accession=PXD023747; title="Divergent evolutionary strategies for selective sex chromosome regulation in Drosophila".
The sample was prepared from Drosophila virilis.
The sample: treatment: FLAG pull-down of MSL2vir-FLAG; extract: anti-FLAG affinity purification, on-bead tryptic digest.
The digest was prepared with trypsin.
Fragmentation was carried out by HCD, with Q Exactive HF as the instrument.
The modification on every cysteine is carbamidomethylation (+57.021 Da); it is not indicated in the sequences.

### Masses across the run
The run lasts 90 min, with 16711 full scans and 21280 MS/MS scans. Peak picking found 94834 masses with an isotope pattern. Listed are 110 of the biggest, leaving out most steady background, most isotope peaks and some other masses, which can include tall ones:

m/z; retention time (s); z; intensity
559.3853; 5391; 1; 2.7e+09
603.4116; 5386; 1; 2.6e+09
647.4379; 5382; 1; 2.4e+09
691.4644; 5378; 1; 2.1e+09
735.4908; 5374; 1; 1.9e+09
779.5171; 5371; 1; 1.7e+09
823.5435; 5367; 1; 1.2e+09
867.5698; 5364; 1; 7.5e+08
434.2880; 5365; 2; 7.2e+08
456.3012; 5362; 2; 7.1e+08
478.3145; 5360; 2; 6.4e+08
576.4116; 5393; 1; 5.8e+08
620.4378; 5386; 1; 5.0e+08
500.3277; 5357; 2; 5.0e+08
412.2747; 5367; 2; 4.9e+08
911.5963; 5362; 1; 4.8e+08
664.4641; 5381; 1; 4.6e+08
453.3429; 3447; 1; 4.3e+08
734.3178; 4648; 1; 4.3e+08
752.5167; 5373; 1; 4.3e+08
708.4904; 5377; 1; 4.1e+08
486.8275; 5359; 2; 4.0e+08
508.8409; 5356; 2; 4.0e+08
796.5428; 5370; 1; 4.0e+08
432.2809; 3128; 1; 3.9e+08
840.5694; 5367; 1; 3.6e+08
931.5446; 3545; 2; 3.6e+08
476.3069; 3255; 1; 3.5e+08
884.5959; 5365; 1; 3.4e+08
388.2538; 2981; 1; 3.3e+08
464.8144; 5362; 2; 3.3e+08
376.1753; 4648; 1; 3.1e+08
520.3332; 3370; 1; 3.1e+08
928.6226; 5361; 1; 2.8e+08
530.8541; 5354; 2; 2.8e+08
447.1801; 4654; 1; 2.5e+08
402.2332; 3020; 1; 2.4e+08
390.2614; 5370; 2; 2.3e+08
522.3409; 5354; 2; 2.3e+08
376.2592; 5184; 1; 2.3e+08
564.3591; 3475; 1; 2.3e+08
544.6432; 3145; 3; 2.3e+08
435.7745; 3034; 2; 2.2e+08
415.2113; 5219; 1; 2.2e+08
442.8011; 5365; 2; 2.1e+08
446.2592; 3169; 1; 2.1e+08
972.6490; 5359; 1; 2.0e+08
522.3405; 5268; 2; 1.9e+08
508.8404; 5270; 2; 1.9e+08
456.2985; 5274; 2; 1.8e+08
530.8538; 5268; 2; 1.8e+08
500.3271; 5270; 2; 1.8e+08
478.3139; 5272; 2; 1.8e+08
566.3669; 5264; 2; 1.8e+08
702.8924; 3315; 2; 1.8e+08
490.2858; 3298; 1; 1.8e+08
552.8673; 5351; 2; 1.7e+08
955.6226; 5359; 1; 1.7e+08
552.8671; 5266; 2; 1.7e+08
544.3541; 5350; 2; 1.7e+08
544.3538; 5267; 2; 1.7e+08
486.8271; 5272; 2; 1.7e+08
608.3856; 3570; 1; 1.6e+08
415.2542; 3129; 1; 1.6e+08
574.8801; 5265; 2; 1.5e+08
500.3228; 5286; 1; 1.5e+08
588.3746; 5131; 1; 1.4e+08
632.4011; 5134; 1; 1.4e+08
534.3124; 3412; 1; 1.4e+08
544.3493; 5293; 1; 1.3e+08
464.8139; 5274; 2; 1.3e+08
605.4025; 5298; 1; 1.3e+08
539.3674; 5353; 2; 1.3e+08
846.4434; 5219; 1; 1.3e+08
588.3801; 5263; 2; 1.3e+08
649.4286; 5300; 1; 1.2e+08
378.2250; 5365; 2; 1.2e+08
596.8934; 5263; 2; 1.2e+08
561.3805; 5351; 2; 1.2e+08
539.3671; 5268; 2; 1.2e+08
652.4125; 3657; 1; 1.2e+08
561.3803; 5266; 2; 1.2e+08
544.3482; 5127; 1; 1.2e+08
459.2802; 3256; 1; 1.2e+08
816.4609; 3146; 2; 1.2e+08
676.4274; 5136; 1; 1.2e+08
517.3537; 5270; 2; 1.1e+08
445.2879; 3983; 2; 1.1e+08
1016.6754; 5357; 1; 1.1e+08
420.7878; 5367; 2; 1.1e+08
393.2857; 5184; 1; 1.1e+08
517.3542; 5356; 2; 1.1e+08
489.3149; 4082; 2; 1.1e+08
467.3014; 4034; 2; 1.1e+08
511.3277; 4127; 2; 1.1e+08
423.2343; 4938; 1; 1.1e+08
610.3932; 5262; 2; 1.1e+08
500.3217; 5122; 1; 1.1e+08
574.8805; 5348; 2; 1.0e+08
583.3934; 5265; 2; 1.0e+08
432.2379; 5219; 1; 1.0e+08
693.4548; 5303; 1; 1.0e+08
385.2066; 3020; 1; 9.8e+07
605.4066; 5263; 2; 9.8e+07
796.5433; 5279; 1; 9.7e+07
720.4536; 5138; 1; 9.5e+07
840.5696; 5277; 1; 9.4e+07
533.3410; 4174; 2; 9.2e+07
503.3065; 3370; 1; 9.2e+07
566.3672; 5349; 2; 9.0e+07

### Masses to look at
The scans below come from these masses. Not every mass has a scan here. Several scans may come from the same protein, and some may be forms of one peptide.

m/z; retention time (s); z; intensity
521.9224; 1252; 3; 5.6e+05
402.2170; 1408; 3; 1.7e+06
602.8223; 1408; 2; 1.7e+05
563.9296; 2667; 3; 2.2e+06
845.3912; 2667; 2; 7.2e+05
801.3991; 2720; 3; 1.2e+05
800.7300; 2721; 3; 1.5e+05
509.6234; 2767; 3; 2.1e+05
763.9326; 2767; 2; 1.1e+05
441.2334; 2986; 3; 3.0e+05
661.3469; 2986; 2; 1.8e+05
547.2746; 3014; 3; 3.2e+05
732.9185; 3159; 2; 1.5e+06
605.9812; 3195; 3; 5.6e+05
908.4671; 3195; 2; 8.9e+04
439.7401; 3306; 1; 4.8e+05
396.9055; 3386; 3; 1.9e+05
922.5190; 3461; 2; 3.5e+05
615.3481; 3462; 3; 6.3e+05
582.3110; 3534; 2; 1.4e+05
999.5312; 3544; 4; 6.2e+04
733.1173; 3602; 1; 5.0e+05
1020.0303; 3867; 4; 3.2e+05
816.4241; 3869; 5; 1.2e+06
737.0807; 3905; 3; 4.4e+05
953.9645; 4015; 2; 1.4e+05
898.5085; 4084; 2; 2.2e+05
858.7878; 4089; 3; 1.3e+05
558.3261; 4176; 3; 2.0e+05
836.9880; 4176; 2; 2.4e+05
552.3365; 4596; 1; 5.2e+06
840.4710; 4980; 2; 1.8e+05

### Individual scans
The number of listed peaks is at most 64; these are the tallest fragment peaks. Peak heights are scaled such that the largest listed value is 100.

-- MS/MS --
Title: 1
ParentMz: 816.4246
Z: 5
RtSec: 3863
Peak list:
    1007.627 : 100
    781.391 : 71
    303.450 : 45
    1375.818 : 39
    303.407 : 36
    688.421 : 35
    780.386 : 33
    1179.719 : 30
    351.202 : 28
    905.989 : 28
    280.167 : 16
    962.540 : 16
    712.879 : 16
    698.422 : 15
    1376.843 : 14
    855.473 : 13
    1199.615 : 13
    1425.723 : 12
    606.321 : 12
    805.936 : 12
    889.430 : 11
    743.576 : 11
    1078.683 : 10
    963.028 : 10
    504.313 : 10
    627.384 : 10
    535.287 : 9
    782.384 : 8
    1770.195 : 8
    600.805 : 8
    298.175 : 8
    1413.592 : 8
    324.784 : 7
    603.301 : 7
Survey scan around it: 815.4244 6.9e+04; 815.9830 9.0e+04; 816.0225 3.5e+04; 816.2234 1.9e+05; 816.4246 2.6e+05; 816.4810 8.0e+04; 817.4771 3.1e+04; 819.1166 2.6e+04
Interpretation: YALPQGYEADKVASTLSSDGVLTVSVPKPAAIEDKGNER with an M+2 precursor
Chance of being right: 0.60
Other possibilities: nothing close
Source protein: SHSP domain-containing protein (Dvir\GJ13834, B4LGS8), if the peptide is right
Marked peaks:
- 905.989: y17++
- 962.540: y18++
- 712.879: y13++
- 855.473: y16++
- 1199.615: y11+
- 805.936: y15++

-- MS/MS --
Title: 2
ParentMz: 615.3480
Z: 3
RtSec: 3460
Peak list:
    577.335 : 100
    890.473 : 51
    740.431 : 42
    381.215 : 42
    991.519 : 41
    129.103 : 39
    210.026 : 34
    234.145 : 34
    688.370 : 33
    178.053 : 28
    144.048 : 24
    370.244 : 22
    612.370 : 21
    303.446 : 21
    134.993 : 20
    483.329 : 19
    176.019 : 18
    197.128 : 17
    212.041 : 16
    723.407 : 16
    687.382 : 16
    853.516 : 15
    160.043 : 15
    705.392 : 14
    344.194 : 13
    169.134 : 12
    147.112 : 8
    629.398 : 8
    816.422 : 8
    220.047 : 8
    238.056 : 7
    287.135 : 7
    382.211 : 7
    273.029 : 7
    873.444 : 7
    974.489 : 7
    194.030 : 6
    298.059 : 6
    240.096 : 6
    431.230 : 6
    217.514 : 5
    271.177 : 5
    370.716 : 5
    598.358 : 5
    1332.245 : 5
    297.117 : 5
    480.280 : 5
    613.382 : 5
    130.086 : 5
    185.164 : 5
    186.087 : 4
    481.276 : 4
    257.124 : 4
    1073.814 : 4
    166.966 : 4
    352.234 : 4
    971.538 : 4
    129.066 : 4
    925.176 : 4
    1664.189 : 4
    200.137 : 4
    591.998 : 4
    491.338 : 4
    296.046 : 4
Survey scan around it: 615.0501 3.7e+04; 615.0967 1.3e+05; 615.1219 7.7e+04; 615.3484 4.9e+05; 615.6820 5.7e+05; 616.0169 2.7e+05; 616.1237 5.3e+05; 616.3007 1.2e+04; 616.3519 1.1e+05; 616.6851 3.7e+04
Interpretation: AAKVLEQLTGQQPVFSK
Chance of being right: 0.99
Other possibilities: nothing close
Source protein: Large ribosomal subunit protein uL5 (Dvir\GJ21865, A0A0Q9WFK3)
Marked peaks:
- 577.335: y5+
- 890.473: y8+
- 740.431: b7+
- 381.215: y3+
- 991.519: y9+
- 129.103: y1-H2O+
- 234.145: y2+
- 688.370: y6-NH3+
- 370.244: b4+
- 612.370: b6+
- 483.329: b5+
- 197.128: internal-PV
- 723.407: b7-NH3+
- 687.382: y6-H2O+
- 853.516: b8+
- 705.392: y6+
- 344.194: y6-H2O++
- 169.134: internal-PV-CO
- 147.112: y1+
- 816.422: y7-NH3+
- 287.135: internal-TGQ
- 873.444: y8-NH3+
- 974.489: y9-NH3+
- 431.230: internal-PVFS
- 271.177: b3+
- 370.716: b7++
- 480.280: y4+
- 130.086: y1-NH3+
- 186.087: internal-GQ
- 257.124: internal-QQ
- 352.234: b4-H2O+
- 200.137: internal-AK

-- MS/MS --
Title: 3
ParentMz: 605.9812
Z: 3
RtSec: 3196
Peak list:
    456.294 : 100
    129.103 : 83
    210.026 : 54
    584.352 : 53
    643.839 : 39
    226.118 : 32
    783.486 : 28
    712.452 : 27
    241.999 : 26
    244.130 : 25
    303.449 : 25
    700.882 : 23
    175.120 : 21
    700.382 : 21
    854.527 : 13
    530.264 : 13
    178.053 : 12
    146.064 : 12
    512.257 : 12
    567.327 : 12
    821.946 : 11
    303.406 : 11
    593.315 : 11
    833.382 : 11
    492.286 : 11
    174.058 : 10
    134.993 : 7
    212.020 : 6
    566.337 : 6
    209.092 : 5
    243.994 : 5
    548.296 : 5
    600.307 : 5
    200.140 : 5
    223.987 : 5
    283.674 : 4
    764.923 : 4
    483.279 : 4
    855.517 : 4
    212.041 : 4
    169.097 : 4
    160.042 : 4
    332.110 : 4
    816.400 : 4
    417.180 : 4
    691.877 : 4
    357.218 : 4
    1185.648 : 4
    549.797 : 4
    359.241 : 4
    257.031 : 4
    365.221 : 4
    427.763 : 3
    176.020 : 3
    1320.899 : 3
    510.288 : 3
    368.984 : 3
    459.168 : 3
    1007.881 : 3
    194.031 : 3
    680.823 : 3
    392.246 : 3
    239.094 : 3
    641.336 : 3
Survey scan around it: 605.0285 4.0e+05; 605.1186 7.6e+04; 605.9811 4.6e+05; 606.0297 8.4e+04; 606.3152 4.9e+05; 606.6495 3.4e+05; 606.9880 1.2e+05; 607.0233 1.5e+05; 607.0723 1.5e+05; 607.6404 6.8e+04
Interpretation: [+42.0106]-MDKLTSDEAAKQPALR
Chance of being right: 0.99
Other possibilities: nothing close
Source protein: [histone H3]-lysine(36) N-trimethyltransferase (Dvir\GJ13235, B4LGJ8)
Marked peaks:
- 456.294: y4+
- 584.352: y5+
- 643.839: y12++
- 226.118: internal-QP
- 783.486: y7+
- 712.452: y6+
- 244.130: internal-DK
- 700.882: y13++ isotope
- 175.120: y1+
- 700.382: y13++
- 854.527: y8+
- 530.264: b4+
- 146.064: a1+
- 512.257: b4-H2O+
- 567.327: y5-NH3+
- 821.946: y15++
- 593.315: y11++
- 833.382: b7+
- 492.286: y9++
- 174.058: b1+
- 209.092: b3++
- 548.296: y15+++
- 600.307: precursor-NH3+++
- 200.140: internal-AK
- 483.279: y9-H2O++
- 169.097: internal-PA
- 332.110: internal-SDE
- 417.180: b3+
- 691.877: y13-NH3++
- 549.797: y10++
- 359.241: y3+
- 427.763: y8++
- 680.823: b12++
- 392.246: y7++

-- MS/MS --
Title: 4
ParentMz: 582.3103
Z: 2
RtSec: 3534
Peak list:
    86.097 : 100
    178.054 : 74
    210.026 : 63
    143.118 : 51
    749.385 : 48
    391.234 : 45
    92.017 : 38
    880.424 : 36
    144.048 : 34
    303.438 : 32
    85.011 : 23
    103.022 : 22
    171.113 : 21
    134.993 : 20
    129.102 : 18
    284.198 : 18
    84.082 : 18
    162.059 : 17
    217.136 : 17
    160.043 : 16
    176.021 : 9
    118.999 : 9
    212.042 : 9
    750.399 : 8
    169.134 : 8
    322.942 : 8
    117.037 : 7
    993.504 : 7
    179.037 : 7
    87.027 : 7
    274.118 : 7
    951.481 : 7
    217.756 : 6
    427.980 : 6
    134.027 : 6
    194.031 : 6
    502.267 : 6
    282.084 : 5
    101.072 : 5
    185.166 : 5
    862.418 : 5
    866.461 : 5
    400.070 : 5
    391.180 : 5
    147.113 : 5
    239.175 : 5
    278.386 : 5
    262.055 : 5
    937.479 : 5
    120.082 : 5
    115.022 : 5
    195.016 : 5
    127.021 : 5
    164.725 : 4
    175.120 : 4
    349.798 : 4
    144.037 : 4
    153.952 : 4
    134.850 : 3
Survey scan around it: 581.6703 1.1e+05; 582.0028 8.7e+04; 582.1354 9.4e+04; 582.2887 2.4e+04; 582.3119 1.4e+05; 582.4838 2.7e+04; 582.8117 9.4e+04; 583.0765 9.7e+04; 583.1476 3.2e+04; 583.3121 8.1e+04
Interpretation: GLLMTEQPFK
Chance of being right: 0.99
Other possibilities: nothing close
Source protein: Bifunctional lysine-specific demethylase and histidyl-hydroxylase NO66 (GJ17031, B4M7P8)
Marked peaks:
- 86.097: Imm-L/I
- 143.118: a2+
- 749.385: y6+
- 391.234: y3+
- 880.424: y7+
- 171.113: b2+
- 129.102: y1-H2O+
- 284.198: b3+
- 84.082: Imm-K-NH3
- 993.504: y8+
- 502.267: y4-NH3+
- 101.072: Imm-Q
- 862.418: y7-H2O+
- 147.113: y1+
- 120.082: Imm-F

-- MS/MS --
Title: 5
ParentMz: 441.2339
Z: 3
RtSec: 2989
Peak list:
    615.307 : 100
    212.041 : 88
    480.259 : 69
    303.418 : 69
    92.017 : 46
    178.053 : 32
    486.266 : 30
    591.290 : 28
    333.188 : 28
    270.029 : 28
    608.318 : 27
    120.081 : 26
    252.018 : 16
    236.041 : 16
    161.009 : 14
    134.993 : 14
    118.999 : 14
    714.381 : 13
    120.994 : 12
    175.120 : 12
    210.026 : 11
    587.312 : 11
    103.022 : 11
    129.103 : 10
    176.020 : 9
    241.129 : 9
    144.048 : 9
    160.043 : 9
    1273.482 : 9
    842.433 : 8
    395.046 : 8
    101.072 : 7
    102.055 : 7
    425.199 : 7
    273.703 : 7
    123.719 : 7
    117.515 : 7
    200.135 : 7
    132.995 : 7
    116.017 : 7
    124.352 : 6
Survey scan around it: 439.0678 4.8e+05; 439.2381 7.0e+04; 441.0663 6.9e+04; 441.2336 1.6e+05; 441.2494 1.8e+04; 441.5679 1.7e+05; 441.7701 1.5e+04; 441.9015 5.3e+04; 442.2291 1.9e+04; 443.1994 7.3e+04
Interpretation: TRIDEVQFGTR
Chance of being right: 0.99
Other possibilities: nothing close
Source protein: Paired amphipathic helix protein Sin3a (Dvir\GJ20103, B4LL09)
Marked peaks:
- 615.307: b5+
- 480.259: y4+
- 486.266: b4+
- 591.290: y5-NH3+
- 333.188: y3+
- 608.318: y5+
- 120.081: Imm-F
- 714.381: b6+
- 175.120: y1+
- 587.312: a5+
- 241.129: b2-NH3+
- 842.433: b7+
- 101.072: Imm-Q
- 102.055: Imm-E

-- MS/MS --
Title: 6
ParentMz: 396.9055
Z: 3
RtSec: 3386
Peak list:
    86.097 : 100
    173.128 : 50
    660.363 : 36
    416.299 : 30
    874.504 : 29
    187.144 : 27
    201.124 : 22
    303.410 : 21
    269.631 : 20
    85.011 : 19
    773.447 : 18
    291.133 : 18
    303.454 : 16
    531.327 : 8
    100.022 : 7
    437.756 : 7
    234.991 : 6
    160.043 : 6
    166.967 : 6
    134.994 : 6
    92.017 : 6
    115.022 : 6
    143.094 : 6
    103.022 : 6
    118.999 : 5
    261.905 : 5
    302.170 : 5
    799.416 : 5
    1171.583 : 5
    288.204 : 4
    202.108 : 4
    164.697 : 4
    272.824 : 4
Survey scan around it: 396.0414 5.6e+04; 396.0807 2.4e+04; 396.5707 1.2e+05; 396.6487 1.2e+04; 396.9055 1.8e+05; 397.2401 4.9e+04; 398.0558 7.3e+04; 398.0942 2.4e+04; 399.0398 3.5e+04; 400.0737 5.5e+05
Interpretation: LSLTIEDLRK with an M+1 precursor
Chance of being right: 0.99
Other possibilities: nothing close
Source protein: Male-specific lethal 1 (Dvir\msl-1, B4LSK2)
Marked peaks:
- 86.097: Imm-L/I
- 173.128: a2+
- 660.363: y5+
- 416.299: y3+
- 874.504: y7+
- 201.124: b2+
- 773.447: y6+
- 531.327: y4+
- 437.756: y7++
- 302.170: internal-SLT

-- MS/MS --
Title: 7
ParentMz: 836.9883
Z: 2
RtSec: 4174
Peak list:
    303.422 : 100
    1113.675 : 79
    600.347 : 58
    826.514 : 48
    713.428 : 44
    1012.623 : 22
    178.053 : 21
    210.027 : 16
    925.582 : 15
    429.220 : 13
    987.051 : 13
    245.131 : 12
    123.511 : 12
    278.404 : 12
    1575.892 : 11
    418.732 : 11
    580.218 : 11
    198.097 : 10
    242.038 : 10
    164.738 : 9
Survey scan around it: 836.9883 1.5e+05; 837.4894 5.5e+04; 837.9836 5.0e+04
Interpretation: IMTTITSVLLPTLNR
Chance of being right: 0.99
Other possibilities: nothing close
Source protein: Uncharacterized protein (Dvir\GJ21931, B4LPJ7)
Marked peaks:
- 1113.675: y10+
- 600.347: y5+
- 826.514: y7+
- 713.428: y6+
- 1012.623: y9+
- 925.582: y8+
- 429.220: b4-H2O+
- 245.131: b2+

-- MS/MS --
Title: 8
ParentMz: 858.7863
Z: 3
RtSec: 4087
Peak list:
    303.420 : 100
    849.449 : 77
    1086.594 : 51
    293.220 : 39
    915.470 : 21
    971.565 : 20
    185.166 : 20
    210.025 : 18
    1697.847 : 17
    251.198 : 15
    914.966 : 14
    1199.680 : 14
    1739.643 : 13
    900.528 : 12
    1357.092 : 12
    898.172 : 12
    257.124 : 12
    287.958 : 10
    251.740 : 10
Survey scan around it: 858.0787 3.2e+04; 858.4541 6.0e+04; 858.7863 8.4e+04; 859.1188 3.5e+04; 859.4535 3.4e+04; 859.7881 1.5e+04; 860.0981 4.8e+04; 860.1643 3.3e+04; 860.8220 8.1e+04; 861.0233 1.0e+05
Interpretation: LVQQYLMPSDAQIDAAVDQLAKR with an M+1 precursor
Chance of being right: 0.90
Other possibilities: nothing close
Source protein: Bifunctional lysine-specific demethylase and histidyl-hydroxylase NO66 (GJ17031, B4M7P8)
Marked peaks:
- 849.449: y16++
- 1086.594: y10+
- 915.470: y17++ isotope
- 971.565: y9+
- 185.166: a2+
- 914.966: y17++
- 1199.680: y11+
- 900.528: y8+
- 257.124: internal-QQ

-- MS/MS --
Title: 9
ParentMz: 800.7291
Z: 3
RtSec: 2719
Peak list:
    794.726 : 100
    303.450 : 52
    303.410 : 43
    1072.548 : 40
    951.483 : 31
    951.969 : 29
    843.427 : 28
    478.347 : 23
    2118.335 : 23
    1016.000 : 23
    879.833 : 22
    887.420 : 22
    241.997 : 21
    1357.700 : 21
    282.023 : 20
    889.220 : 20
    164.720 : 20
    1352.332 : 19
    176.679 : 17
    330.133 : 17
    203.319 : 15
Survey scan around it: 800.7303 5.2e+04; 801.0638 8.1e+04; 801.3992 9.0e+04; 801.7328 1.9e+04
Interpretation: QQLESEQQVEREQQVEREK
Chance of being right: 0.60
Other possibilities: nothing close
Source protein: Male-specific lethal 1 (Dvir\msl-1, B4LSK2), if the peptide is right
Marked peaks:
- 794.726: precursor-H2O+++
- 1072.548: y17++
- 951.483: y15++
- 843.427: y13++
- 1016.000: y16++

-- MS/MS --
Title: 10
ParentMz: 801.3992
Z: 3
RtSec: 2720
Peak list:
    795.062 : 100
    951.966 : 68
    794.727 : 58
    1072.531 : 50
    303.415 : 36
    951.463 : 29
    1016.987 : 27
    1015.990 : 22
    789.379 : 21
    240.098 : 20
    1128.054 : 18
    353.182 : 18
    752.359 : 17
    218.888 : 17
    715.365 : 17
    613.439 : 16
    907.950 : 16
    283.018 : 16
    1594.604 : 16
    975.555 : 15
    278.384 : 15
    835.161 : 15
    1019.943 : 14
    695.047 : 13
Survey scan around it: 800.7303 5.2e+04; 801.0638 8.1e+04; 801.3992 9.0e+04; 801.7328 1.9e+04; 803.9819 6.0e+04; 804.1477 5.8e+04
Interpretation: QQLESEQQVEREQQVEREK with an M+2 precursor
Chance of being right: 0.90
Other possibilities: nothing close
Source protein: Male-specific lethal 1 (Dvir\msl-1, B4LSK2)
Marked peaks:
- 795.062: precursor-NH3+++
- 951.966: y15++ isotope
- 794.727: precursor-H2O+++
- 1072.531: y17++
- 951.463: y15++
- 1015.990: y16++
- 240.098: b2-NH3+
- 1128.054: y18-NH3++
- 353.182: b3-NH3+
- 715.365: y11++
- 907.950: y14++

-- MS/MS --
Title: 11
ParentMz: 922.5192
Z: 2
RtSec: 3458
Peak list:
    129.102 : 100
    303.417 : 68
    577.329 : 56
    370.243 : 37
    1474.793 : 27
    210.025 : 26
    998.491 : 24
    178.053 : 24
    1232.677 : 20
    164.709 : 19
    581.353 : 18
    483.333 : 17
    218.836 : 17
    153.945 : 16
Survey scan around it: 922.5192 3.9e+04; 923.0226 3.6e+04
The same neutral mass as scan 2, in a different charge state and at about the same time. The peaks in common include scan 2's b4+, b5+ and y5+.
Interpretation: AAKVLEQLTGQQPVFSK
Chance of being right: 0.90
Other possibilities: nothing close
Source protein: Large ribosomal subunit protein uL5 (Dvir\GJ21865, A0A0Q9WFK3)
Marked peaks:
- 129.102: y1-H2O+
- 577.329: y5+
- 370.243: b4+
- 1474.793: y13+
- 1232.677: y11+
- 483.333: b5+

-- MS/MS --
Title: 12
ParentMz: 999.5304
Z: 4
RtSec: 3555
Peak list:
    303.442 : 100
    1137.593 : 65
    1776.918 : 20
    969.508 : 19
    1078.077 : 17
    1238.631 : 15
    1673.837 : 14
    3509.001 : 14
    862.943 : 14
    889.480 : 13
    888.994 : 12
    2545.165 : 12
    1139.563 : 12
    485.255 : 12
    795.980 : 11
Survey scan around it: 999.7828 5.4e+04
Interpretation: LKKSPMQTGSNTNLIYPPIAQTSATITPAPSPTNAASPK with an M+1 precursor
Chance of being right: 0.60
Other possibilities: nothing close
Source protein: Male-specific lethal 1 (Dvir\msl-1, B4LSK2), if the peptide is right
Marked peaks:
- 1137.593: y12+
- 1776.918: b16+
- 969.508: y10+
- 1078.077: b20++
- 1238.631: y13+
- 485.255: y10++

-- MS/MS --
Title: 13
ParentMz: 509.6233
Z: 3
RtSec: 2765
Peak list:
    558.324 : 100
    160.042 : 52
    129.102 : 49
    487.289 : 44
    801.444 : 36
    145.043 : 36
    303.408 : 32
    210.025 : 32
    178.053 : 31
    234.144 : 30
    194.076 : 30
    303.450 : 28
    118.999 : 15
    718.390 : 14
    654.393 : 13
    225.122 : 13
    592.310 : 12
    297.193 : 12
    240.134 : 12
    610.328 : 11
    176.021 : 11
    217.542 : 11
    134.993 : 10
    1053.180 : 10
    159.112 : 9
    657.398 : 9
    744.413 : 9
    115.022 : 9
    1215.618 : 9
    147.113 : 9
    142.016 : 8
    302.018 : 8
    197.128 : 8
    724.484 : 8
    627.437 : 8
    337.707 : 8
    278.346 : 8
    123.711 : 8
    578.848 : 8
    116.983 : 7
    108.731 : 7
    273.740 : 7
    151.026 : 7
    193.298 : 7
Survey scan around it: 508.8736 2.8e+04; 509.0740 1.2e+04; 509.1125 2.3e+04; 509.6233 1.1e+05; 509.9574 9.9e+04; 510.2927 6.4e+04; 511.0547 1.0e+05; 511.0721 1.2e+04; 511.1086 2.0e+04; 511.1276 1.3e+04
Interpretation: QLEKQVGSVAGPVSK
Chance of being right: 0.99
Other possibilities: nothing close
Source protein: SHSP domain-containing protein (Dvir\GJ13834, B4LGS8)
Marked peaks:
- 558.324: y6+
- 129.102: y1-H2O+
- 487.289: y5+
- 801.444: y9+
- 234.144: y2+
- 225.122: b2-NH3+
- 610.328: b5-NH3+
- 657.398: y7+
- 744.413: y8+
- 147.113: y1+
- 578.848: y12++

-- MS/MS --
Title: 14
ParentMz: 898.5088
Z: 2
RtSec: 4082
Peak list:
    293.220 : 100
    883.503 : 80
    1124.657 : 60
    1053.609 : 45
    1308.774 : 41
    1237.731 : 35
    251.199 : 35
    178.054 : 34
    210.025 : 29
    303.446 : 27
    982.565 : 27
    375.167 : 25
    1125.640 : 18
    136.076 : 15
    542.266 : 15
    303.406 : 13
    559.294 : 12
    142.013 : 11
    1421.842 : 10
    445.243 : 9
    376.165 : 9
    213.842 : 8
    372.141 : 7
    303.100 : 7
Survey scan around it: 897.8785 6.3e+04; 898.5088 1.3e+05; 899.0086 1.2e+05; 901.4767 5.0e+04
Interpretation: NPYLALAAVPLEQQLR
Chance of being right: 0.90
Other possibilities: nothing close
Source protein: SHSP domain-containing protein (Dvir\GJ13834, B4LGS8)
Marked peaks:
- 883.503: y7+
- 1124.657: y10+
- 1053.609: y9+
- 1308.774: y12+
- 1237.731: y11+
- 982.565: y8+
- 375.167: b3+
- 136.076: Imm-Y
- 542.266: b5-NH3+
- 559.294: b5+
- 1421.842: y13+
- 445.243: internal-PYLA

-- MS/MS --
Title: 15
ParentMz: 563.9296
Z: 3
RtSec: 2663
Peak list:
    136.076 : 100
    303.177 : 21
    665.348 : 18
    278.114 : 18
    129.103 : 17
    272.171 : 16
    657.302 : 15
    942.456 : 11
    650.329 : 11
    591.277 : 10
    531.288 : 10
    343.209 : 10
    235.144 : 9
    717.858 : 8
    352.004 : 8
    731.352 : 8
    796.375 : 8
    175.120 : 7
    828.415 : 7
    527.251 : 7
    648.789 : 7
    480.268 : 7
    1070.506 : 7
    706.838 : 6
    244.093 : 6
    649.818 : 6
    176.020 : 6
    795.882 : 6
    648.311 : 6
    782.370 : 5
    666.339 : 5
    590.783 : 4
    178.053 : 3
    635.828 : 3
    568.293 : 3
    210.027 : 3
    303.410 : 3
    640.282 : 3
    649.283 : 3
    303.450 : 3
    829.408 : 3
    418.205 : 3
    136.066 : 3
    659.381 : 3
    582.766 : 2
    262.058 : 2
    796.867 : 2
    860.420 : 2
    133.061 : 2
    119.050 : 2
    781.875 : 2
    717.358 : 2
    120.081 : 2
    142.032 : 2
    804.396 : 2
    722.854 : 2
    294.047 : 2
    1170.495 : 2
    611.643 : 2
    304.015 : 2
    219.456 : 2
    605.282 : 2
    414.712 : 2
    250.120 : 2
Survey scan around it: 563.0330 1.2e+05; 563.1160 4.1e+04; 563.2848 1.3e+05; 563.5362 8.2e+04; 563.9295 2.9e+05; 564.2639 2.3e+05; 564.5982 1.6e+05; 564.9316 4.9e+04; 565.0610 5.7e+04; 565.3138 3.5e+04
Interpretation: GGYVDQQNYGQHAPR
Chance of being right: 0.99
Other possibilities: nothing close
Source protein: Male-specific lethal 1 (Dvir\msl-1, B4LSK2)
Marked peaks:
- 136.076: Imm-Y
- 665.348: y6+
- 278.114: b3+
- 272.171: y2+
- 657.302: y11++
- 942.456: y8+
- 591.277: y10-NH3++
- 343.209: y3+
- 175.120: y1+
- 828.415: y7+
- 527.251: y9-NH3++
- 648.789: y11-NH3++
- 480.268: y4+
- 1070.506: y9+
- 706.838: y12++
- 244.093: internal-DQ
- 414.712: y7++
- 250.120: a3+

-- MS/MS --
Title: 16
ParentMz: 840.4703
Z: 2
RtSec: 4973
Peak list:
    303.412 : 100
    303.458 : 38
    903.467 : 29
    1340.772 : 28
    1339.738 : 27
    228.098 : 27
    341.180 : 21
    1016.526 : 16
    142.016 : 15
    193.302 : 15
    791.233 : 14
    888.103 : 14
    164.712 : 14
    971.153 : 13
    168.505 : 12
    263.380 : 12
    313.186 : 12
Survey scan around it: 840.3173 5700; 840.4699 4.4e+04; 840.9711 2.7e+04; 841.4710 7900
Interpretation: [+42.0106]-ANLPLLLSLADDLNR
Chance of being right: 0.90
Other possibilities: nothing close
Source protein: SHSP domain-containing protein (Dvir\GJ13834, B4LGS8)
Marked peaks:
- 903.467: y8+
- 1339.738: y12+
- 228.098: b2+
- 341.180: b3+
- 1016.526: y9+
- 313.186: a3+

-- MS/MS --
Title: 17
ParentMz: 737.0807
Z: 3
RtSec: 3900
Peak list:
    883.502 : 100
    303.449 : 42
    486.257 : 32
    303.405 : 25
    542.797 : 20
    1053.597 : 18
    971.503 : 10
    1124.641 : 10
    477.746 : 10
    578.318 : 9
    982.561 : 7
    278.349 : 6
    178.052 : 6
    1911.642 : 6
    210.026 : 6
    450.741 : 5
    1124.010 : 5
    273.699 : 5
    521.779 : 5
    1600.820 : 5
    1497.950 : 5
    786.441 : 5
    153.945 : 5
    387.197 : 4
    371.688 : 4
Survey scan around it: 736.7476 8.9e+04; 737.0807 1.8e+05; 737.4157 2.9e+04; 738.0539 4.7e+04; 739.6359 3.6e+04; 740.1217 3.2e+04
Interpretation: QQRNPYLALAAVPLEQQLR with an M+1 precursor
Chance of being right: 0.90
Other possibilities: nothing close
Source protein: SHSP domain-containing protein (Dvir\GJ13834, B4LGS8)
Marked peaks:
- 883.502: y7+
- 486.257: b8++
- 542.797: b9++
- 1053.597: y9+
- 971.503: b8+
- 1124.641: y10+
- 477.746: b8-NH3++
- 578.318: b10++
- 982.561: y8+
- 450.741: b7++
- 786.441: y6+

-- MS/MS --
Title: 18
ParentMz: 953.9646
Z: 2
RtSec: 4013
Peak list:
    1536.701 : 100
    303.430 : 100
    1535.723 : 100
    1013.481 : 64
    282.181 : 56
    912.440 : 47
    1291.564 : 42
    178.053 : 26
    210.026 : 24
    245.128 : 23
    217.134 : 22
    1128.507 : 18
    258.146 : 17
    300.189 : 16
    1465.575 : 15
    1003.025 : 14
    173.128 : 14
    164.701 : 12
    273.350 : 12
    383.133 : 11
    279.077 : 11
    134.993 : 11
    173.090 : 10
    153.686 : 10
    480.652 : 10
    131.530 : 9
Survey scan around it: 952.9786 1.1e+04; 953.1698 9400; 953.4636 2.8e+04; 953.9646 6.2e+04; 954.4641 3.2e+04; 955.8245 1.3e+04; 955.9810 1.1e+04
Interpretation: LSVAPFYDTPYYWQR with an M+1 precursor
Chance of being right: 0.90
Other possibilities: nothing close
Source protein: SHSP domain-containing protein (Dvir\GJ13834, B4LGS8)
Marked peaks:
- 1535.723: y11+
- 1013.481: y7+
- 282.181: b3-H2O+
- 912.440: y6+
- 1291.564: y9+
- 245.128: internal-PF
- 217.134: internal-PF-CO
- 1128.507: y8+
- 258.146: internal-SVA
- 300.189: b3+
- 173.128: a2+

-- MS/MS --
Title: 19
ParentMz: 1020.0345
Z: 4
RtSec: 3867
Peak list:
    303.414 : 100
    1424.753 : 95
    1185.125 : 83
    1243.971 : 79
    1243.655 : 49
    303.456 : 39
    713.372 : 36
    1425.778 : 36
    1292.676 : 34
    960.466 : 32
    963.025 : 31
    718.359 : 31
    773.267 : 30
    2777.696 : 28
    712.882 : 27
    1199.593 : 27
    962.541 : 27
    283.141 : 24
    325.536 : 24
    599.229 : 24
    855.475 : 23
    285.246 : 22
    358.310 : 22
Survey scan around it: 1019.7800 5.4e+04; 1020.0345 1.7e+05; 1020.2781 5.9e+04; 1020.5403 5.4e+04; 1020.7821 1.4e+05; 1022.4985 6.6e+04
Interpretation: YALPQGYEADKVASTLSSDGVLTVSVPKPAAIEDKGNER with an M+1 precursor
Chance of being right: 0.60
Other possibilities: nothing close
Source protein: SHSP domain-containing protein (Dvir\GJ13834, B4LGS8), if the peptide is right
Marked peaks:
- 1424.753: y13+
- 1185.125: y23++
- 1243.655: y36+++
- 960.466: y8+
- 718.359: y6+
- 712.882: y13++
- 1199.593: y11+
- 962.541: y18++
- 283.141: y7+++
- 855.475: y16++

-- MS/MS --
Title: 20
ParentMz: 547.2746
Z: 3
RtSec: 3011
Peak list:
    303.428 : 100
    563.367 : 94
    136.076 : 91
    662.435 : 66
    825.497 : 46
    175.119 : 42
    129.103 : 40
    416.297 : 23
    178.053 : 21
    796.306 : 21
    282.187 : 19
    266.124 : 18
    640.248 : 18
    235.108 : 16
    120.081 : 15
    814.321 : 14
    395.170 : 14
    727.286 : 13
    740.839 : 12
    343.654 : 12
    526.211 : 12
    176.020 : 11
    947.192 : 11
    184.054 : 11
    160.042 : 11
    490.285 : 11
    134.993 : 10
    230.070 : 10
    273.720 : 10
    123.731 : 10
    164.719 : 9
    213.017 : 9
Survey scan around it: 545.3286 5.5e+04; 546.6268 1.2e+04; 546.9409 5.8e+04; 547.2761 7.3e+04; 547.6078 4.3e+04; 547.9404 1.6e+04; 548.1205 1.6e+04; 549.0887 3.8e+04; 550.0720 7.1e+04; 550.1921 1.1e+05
Interpretation: HQEMNSSYVFLKR with an M+1 precursor
Chance of being right: 0.99
Other possibilities: nothing close
Source protein: Male-specific lethal 1 (Dvir\msl-1, B4LSK2)
Marked peaks:
- 563.367: y4+
- 136.076: Imm-Y
- 662.435: y5+
- 825.497: y6+
- 175.119: y1+
- 416.297: y3+
- 796.306: b7-H2O+
- 282.187: y4++
- 266.124: b2+
- 640.248: b5+
- 120.081: Imm-F
- 814.321: b7+
- 395.170: b3+
- 727.286: b6+
- 526.211: b4+

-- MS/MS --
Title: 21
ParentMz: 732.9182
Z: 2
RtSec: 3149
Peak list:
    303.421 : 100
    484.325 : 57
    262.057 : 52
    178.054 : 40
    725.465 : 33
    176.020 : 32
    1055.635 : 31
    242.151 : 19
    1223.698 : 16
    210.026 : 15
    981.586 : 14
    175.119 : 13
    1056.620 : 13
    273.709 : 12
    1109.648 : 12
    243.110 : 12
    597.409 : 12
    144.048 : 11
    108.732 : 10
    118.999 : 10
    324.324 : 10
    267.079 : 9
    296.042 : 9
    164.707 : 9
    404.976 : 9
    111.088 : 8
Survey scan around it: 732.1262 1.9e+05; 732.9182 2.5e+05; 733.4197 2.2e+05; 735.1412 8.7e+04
Interpretation: LQNQQQQLPLVR
Chance of being right: 0.99
Other possibilities: nothing close
Source protein: Male-specific lethal 1 (Dvir\msl-1, B4LSK2)
Marked peaks:
- 484.325: y4+
- 725.465: y6+
- 242.151: b2+
- 1223.698: y10+
- 981.586: y8+
- 175.119: y1+
- 1109.648: y9+
- 597.409: y5+

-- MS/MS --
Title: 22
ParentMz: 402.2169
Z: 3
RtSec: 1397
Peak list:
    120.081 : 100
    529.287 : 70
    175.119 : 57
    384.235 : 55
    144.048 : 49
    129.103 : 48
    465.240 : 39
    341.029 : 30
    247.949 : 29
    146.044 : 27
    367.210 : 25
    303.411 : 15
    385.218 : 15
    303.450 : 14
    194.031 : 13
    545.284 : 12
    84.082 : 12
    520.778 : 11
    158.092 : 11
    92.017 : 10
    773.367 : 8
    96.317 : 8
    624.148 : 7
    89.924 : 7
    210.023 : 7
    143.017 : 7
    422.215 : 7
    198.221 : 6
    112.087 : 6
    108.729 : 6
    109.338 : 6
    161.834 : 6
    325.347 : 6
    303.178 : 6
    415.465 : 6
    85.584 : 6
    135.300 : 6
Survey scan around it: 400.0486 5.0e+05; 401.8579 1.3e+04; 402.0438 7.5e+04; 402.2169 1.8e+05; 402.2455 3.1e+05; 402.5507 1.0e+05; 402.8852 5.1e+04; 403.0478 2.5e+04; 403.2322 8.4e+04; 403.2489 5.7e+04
Interpretation: FKRPMNQQR
Chance of being right: 0.99
Other possibilities: nothing close
Source protein: Male-specific lethal 1 (Dvir\msl-1, B4LSK2)
Marked peaks:
- 120.081: Imm-F
- 529.287: y8++
- 175.119: y1+
- 465.240: y7++
- 545.284: y4+
- 84.082: Imm-K-NH3
- 520.778: y8-NH3++
- 158.092: y1-NH3+
- 773.367: y6+
- 112.087: Imm-R-NH3
- 303.178: y2+

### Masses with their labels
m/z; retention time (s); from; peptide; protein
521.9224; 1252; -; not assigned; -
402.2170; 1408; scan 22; FKRPMNQQR; Dvir\msl-1
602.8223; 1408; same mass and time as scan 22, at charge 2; FKRPMNQQR; Dvir\msl-1
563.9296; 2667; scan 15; GGYVDQQNYGQHAPR; Dvir\msl-1
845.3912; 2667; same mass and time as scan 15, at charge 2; GGYVDQQNYGQHAPR; Dvir\msl-1
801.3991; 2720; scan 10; QQLESEQQVEREQQVEREK with an M+2 precursor; Dvir\msl-1
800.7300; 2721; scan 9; QQLESEQQVEREQQVEREK (uncertain); Dvir\msl-1, if the peptide is right
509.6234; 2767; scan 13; QLEKQVGSVAGPVSK; SHSP domain-containing protein (B4LGS8)
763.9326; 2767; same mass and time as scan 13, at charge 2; QLEKQVGSVAGPVSK; SHSP domain-containing protein (B4LGS8)
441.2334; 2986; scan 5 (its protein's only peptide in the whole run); TRIDEVQFGTR; Paired amphipathic helix protein Sin3a (B4LL09) (rests on one peptide)
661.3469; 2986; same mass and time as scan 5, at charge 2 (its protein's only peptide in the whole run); TRIDEVQFGTR; Paired amphipathic helix protein Sin3a (B4LL09) (rests on one peptide)
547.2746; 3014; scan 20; HQEMNSSYVFLKR with an M+1 precursor; Dvir\msl-1
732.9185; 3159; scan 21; LQNQQQQLPLVR; Dvir\msl-1
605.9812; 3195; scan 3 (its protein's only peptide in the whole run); [+42.0106]-MDKLTSDEAAKQPALR; [histone H3]-lysine(36) N-trimethyltransferase (B4LGJ8) (rests on one peptide)
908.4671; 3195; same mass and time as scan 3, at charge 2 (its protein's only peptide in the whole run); [+42.0106]-MDKLTSDEAAKQPALR; [histone H3]-lysine(36) N-trimethyltransferase (B4LGJ8) (rests on one peptide)
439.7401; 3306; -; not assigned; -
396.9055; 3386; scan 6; LSLTIEDLRK with an M+1 precursor; Dvir\msl-1
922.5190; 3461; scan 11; AAKVLEQLTGQQPVFSK; Large ribosomal subunit protein uL5 (A0A0Q9WFK3)
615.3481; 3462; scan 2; AAKVLEQLTGQQPVFSK; Large ribosomal subunit protein uL5 (A0A0Q9WFK3)
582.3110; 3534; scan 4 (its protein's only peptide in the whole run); GLLMTEQPFK; GJ17031 (rests on one peptide)
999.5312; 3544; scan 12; LKKSPMQTGSNTNLIYPPIAQTSATITPAPSPTNAASPK with an M+1 precursor (uncertain); Dvir\msl-1, if the peptide is right
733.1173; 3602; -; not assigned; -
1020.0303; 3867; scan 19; YALPQGYEADKVASTLSSDGVLTVSVPKPAAIEDKGNER with an M+1 precursor (uncertain); SHSP domain-containing protein (B4LGS8), if the peptide is right
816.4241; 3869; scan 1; YALPQGYEADKVASTLSSDGVLTVSVPKPAAIEDKGNER with an M+2 precursor (uncertain); SHSP domain-containing protein (B4LGS8), if the peptide is right
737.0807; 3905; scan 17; QQRNPYLALAAVPLEQQLR with an M+1 precursor; SHSP domain-containing protein (B4LGS8)
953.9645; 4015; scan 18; LSVAPFYDTPYYWQR with an M+1 precursor; SHSP domain-containing protein (B4LGS8)
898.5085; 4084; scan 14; NPYLALAAVPLEQQLR; SHSP domain-containing protein (B4LGS8)
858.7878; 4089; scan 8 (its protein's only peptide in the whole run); LVQQYLMPSDAQIDAAVDQLAKR with an M+1 precursor; GJ17031 (rests on one peptide)
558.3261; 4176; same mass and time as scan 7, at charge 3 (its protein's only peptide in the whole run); IMTTITSVLLPTLNR; Uncharacterized protein (B4LPJ7) (rests on one peptide)
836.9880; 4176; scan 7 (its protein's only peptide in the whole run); IMTTITSVLLPTLNR; Uncharacterized protein (B4LPJ7) (rests on one peptide)
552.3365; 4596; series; probably a PEG-type polymer or detergent, one of a series with steps of C2H4O; -
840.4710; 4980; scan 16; [+42.0106]-ANLPLLLSLADDLNR; SHSP domain-containing protein (B4LGS8)

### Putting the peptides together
- Scans 4 and 8: 2 peptides of Bifunctional lysine-specific demethylase and histidyl-hydroxylase NO66 (GJ17031, B4M7P8). These scans cover residues 750-772 and 898-907 of its 907 residues.
- Scans 6, 10, 15, 20, 21 and 22: 6 peptides of Male-specific lethal 1 (Dvir\msl-1, B4LSK2). These scans cover residues 5-28, 156-165, 524-542, 670-681 and 1008-1020 of its 1027 residues. Scans 9 and 12 may belong here too.
- Scans 13, 14, 16, 17 and 18: 5 peptides of SHSP domain-containing protein (Dvir\GJ13834, B4LGS8). These scans cover residues 2-65 of its 186 residues. Scans 1 and 19 may belong here too.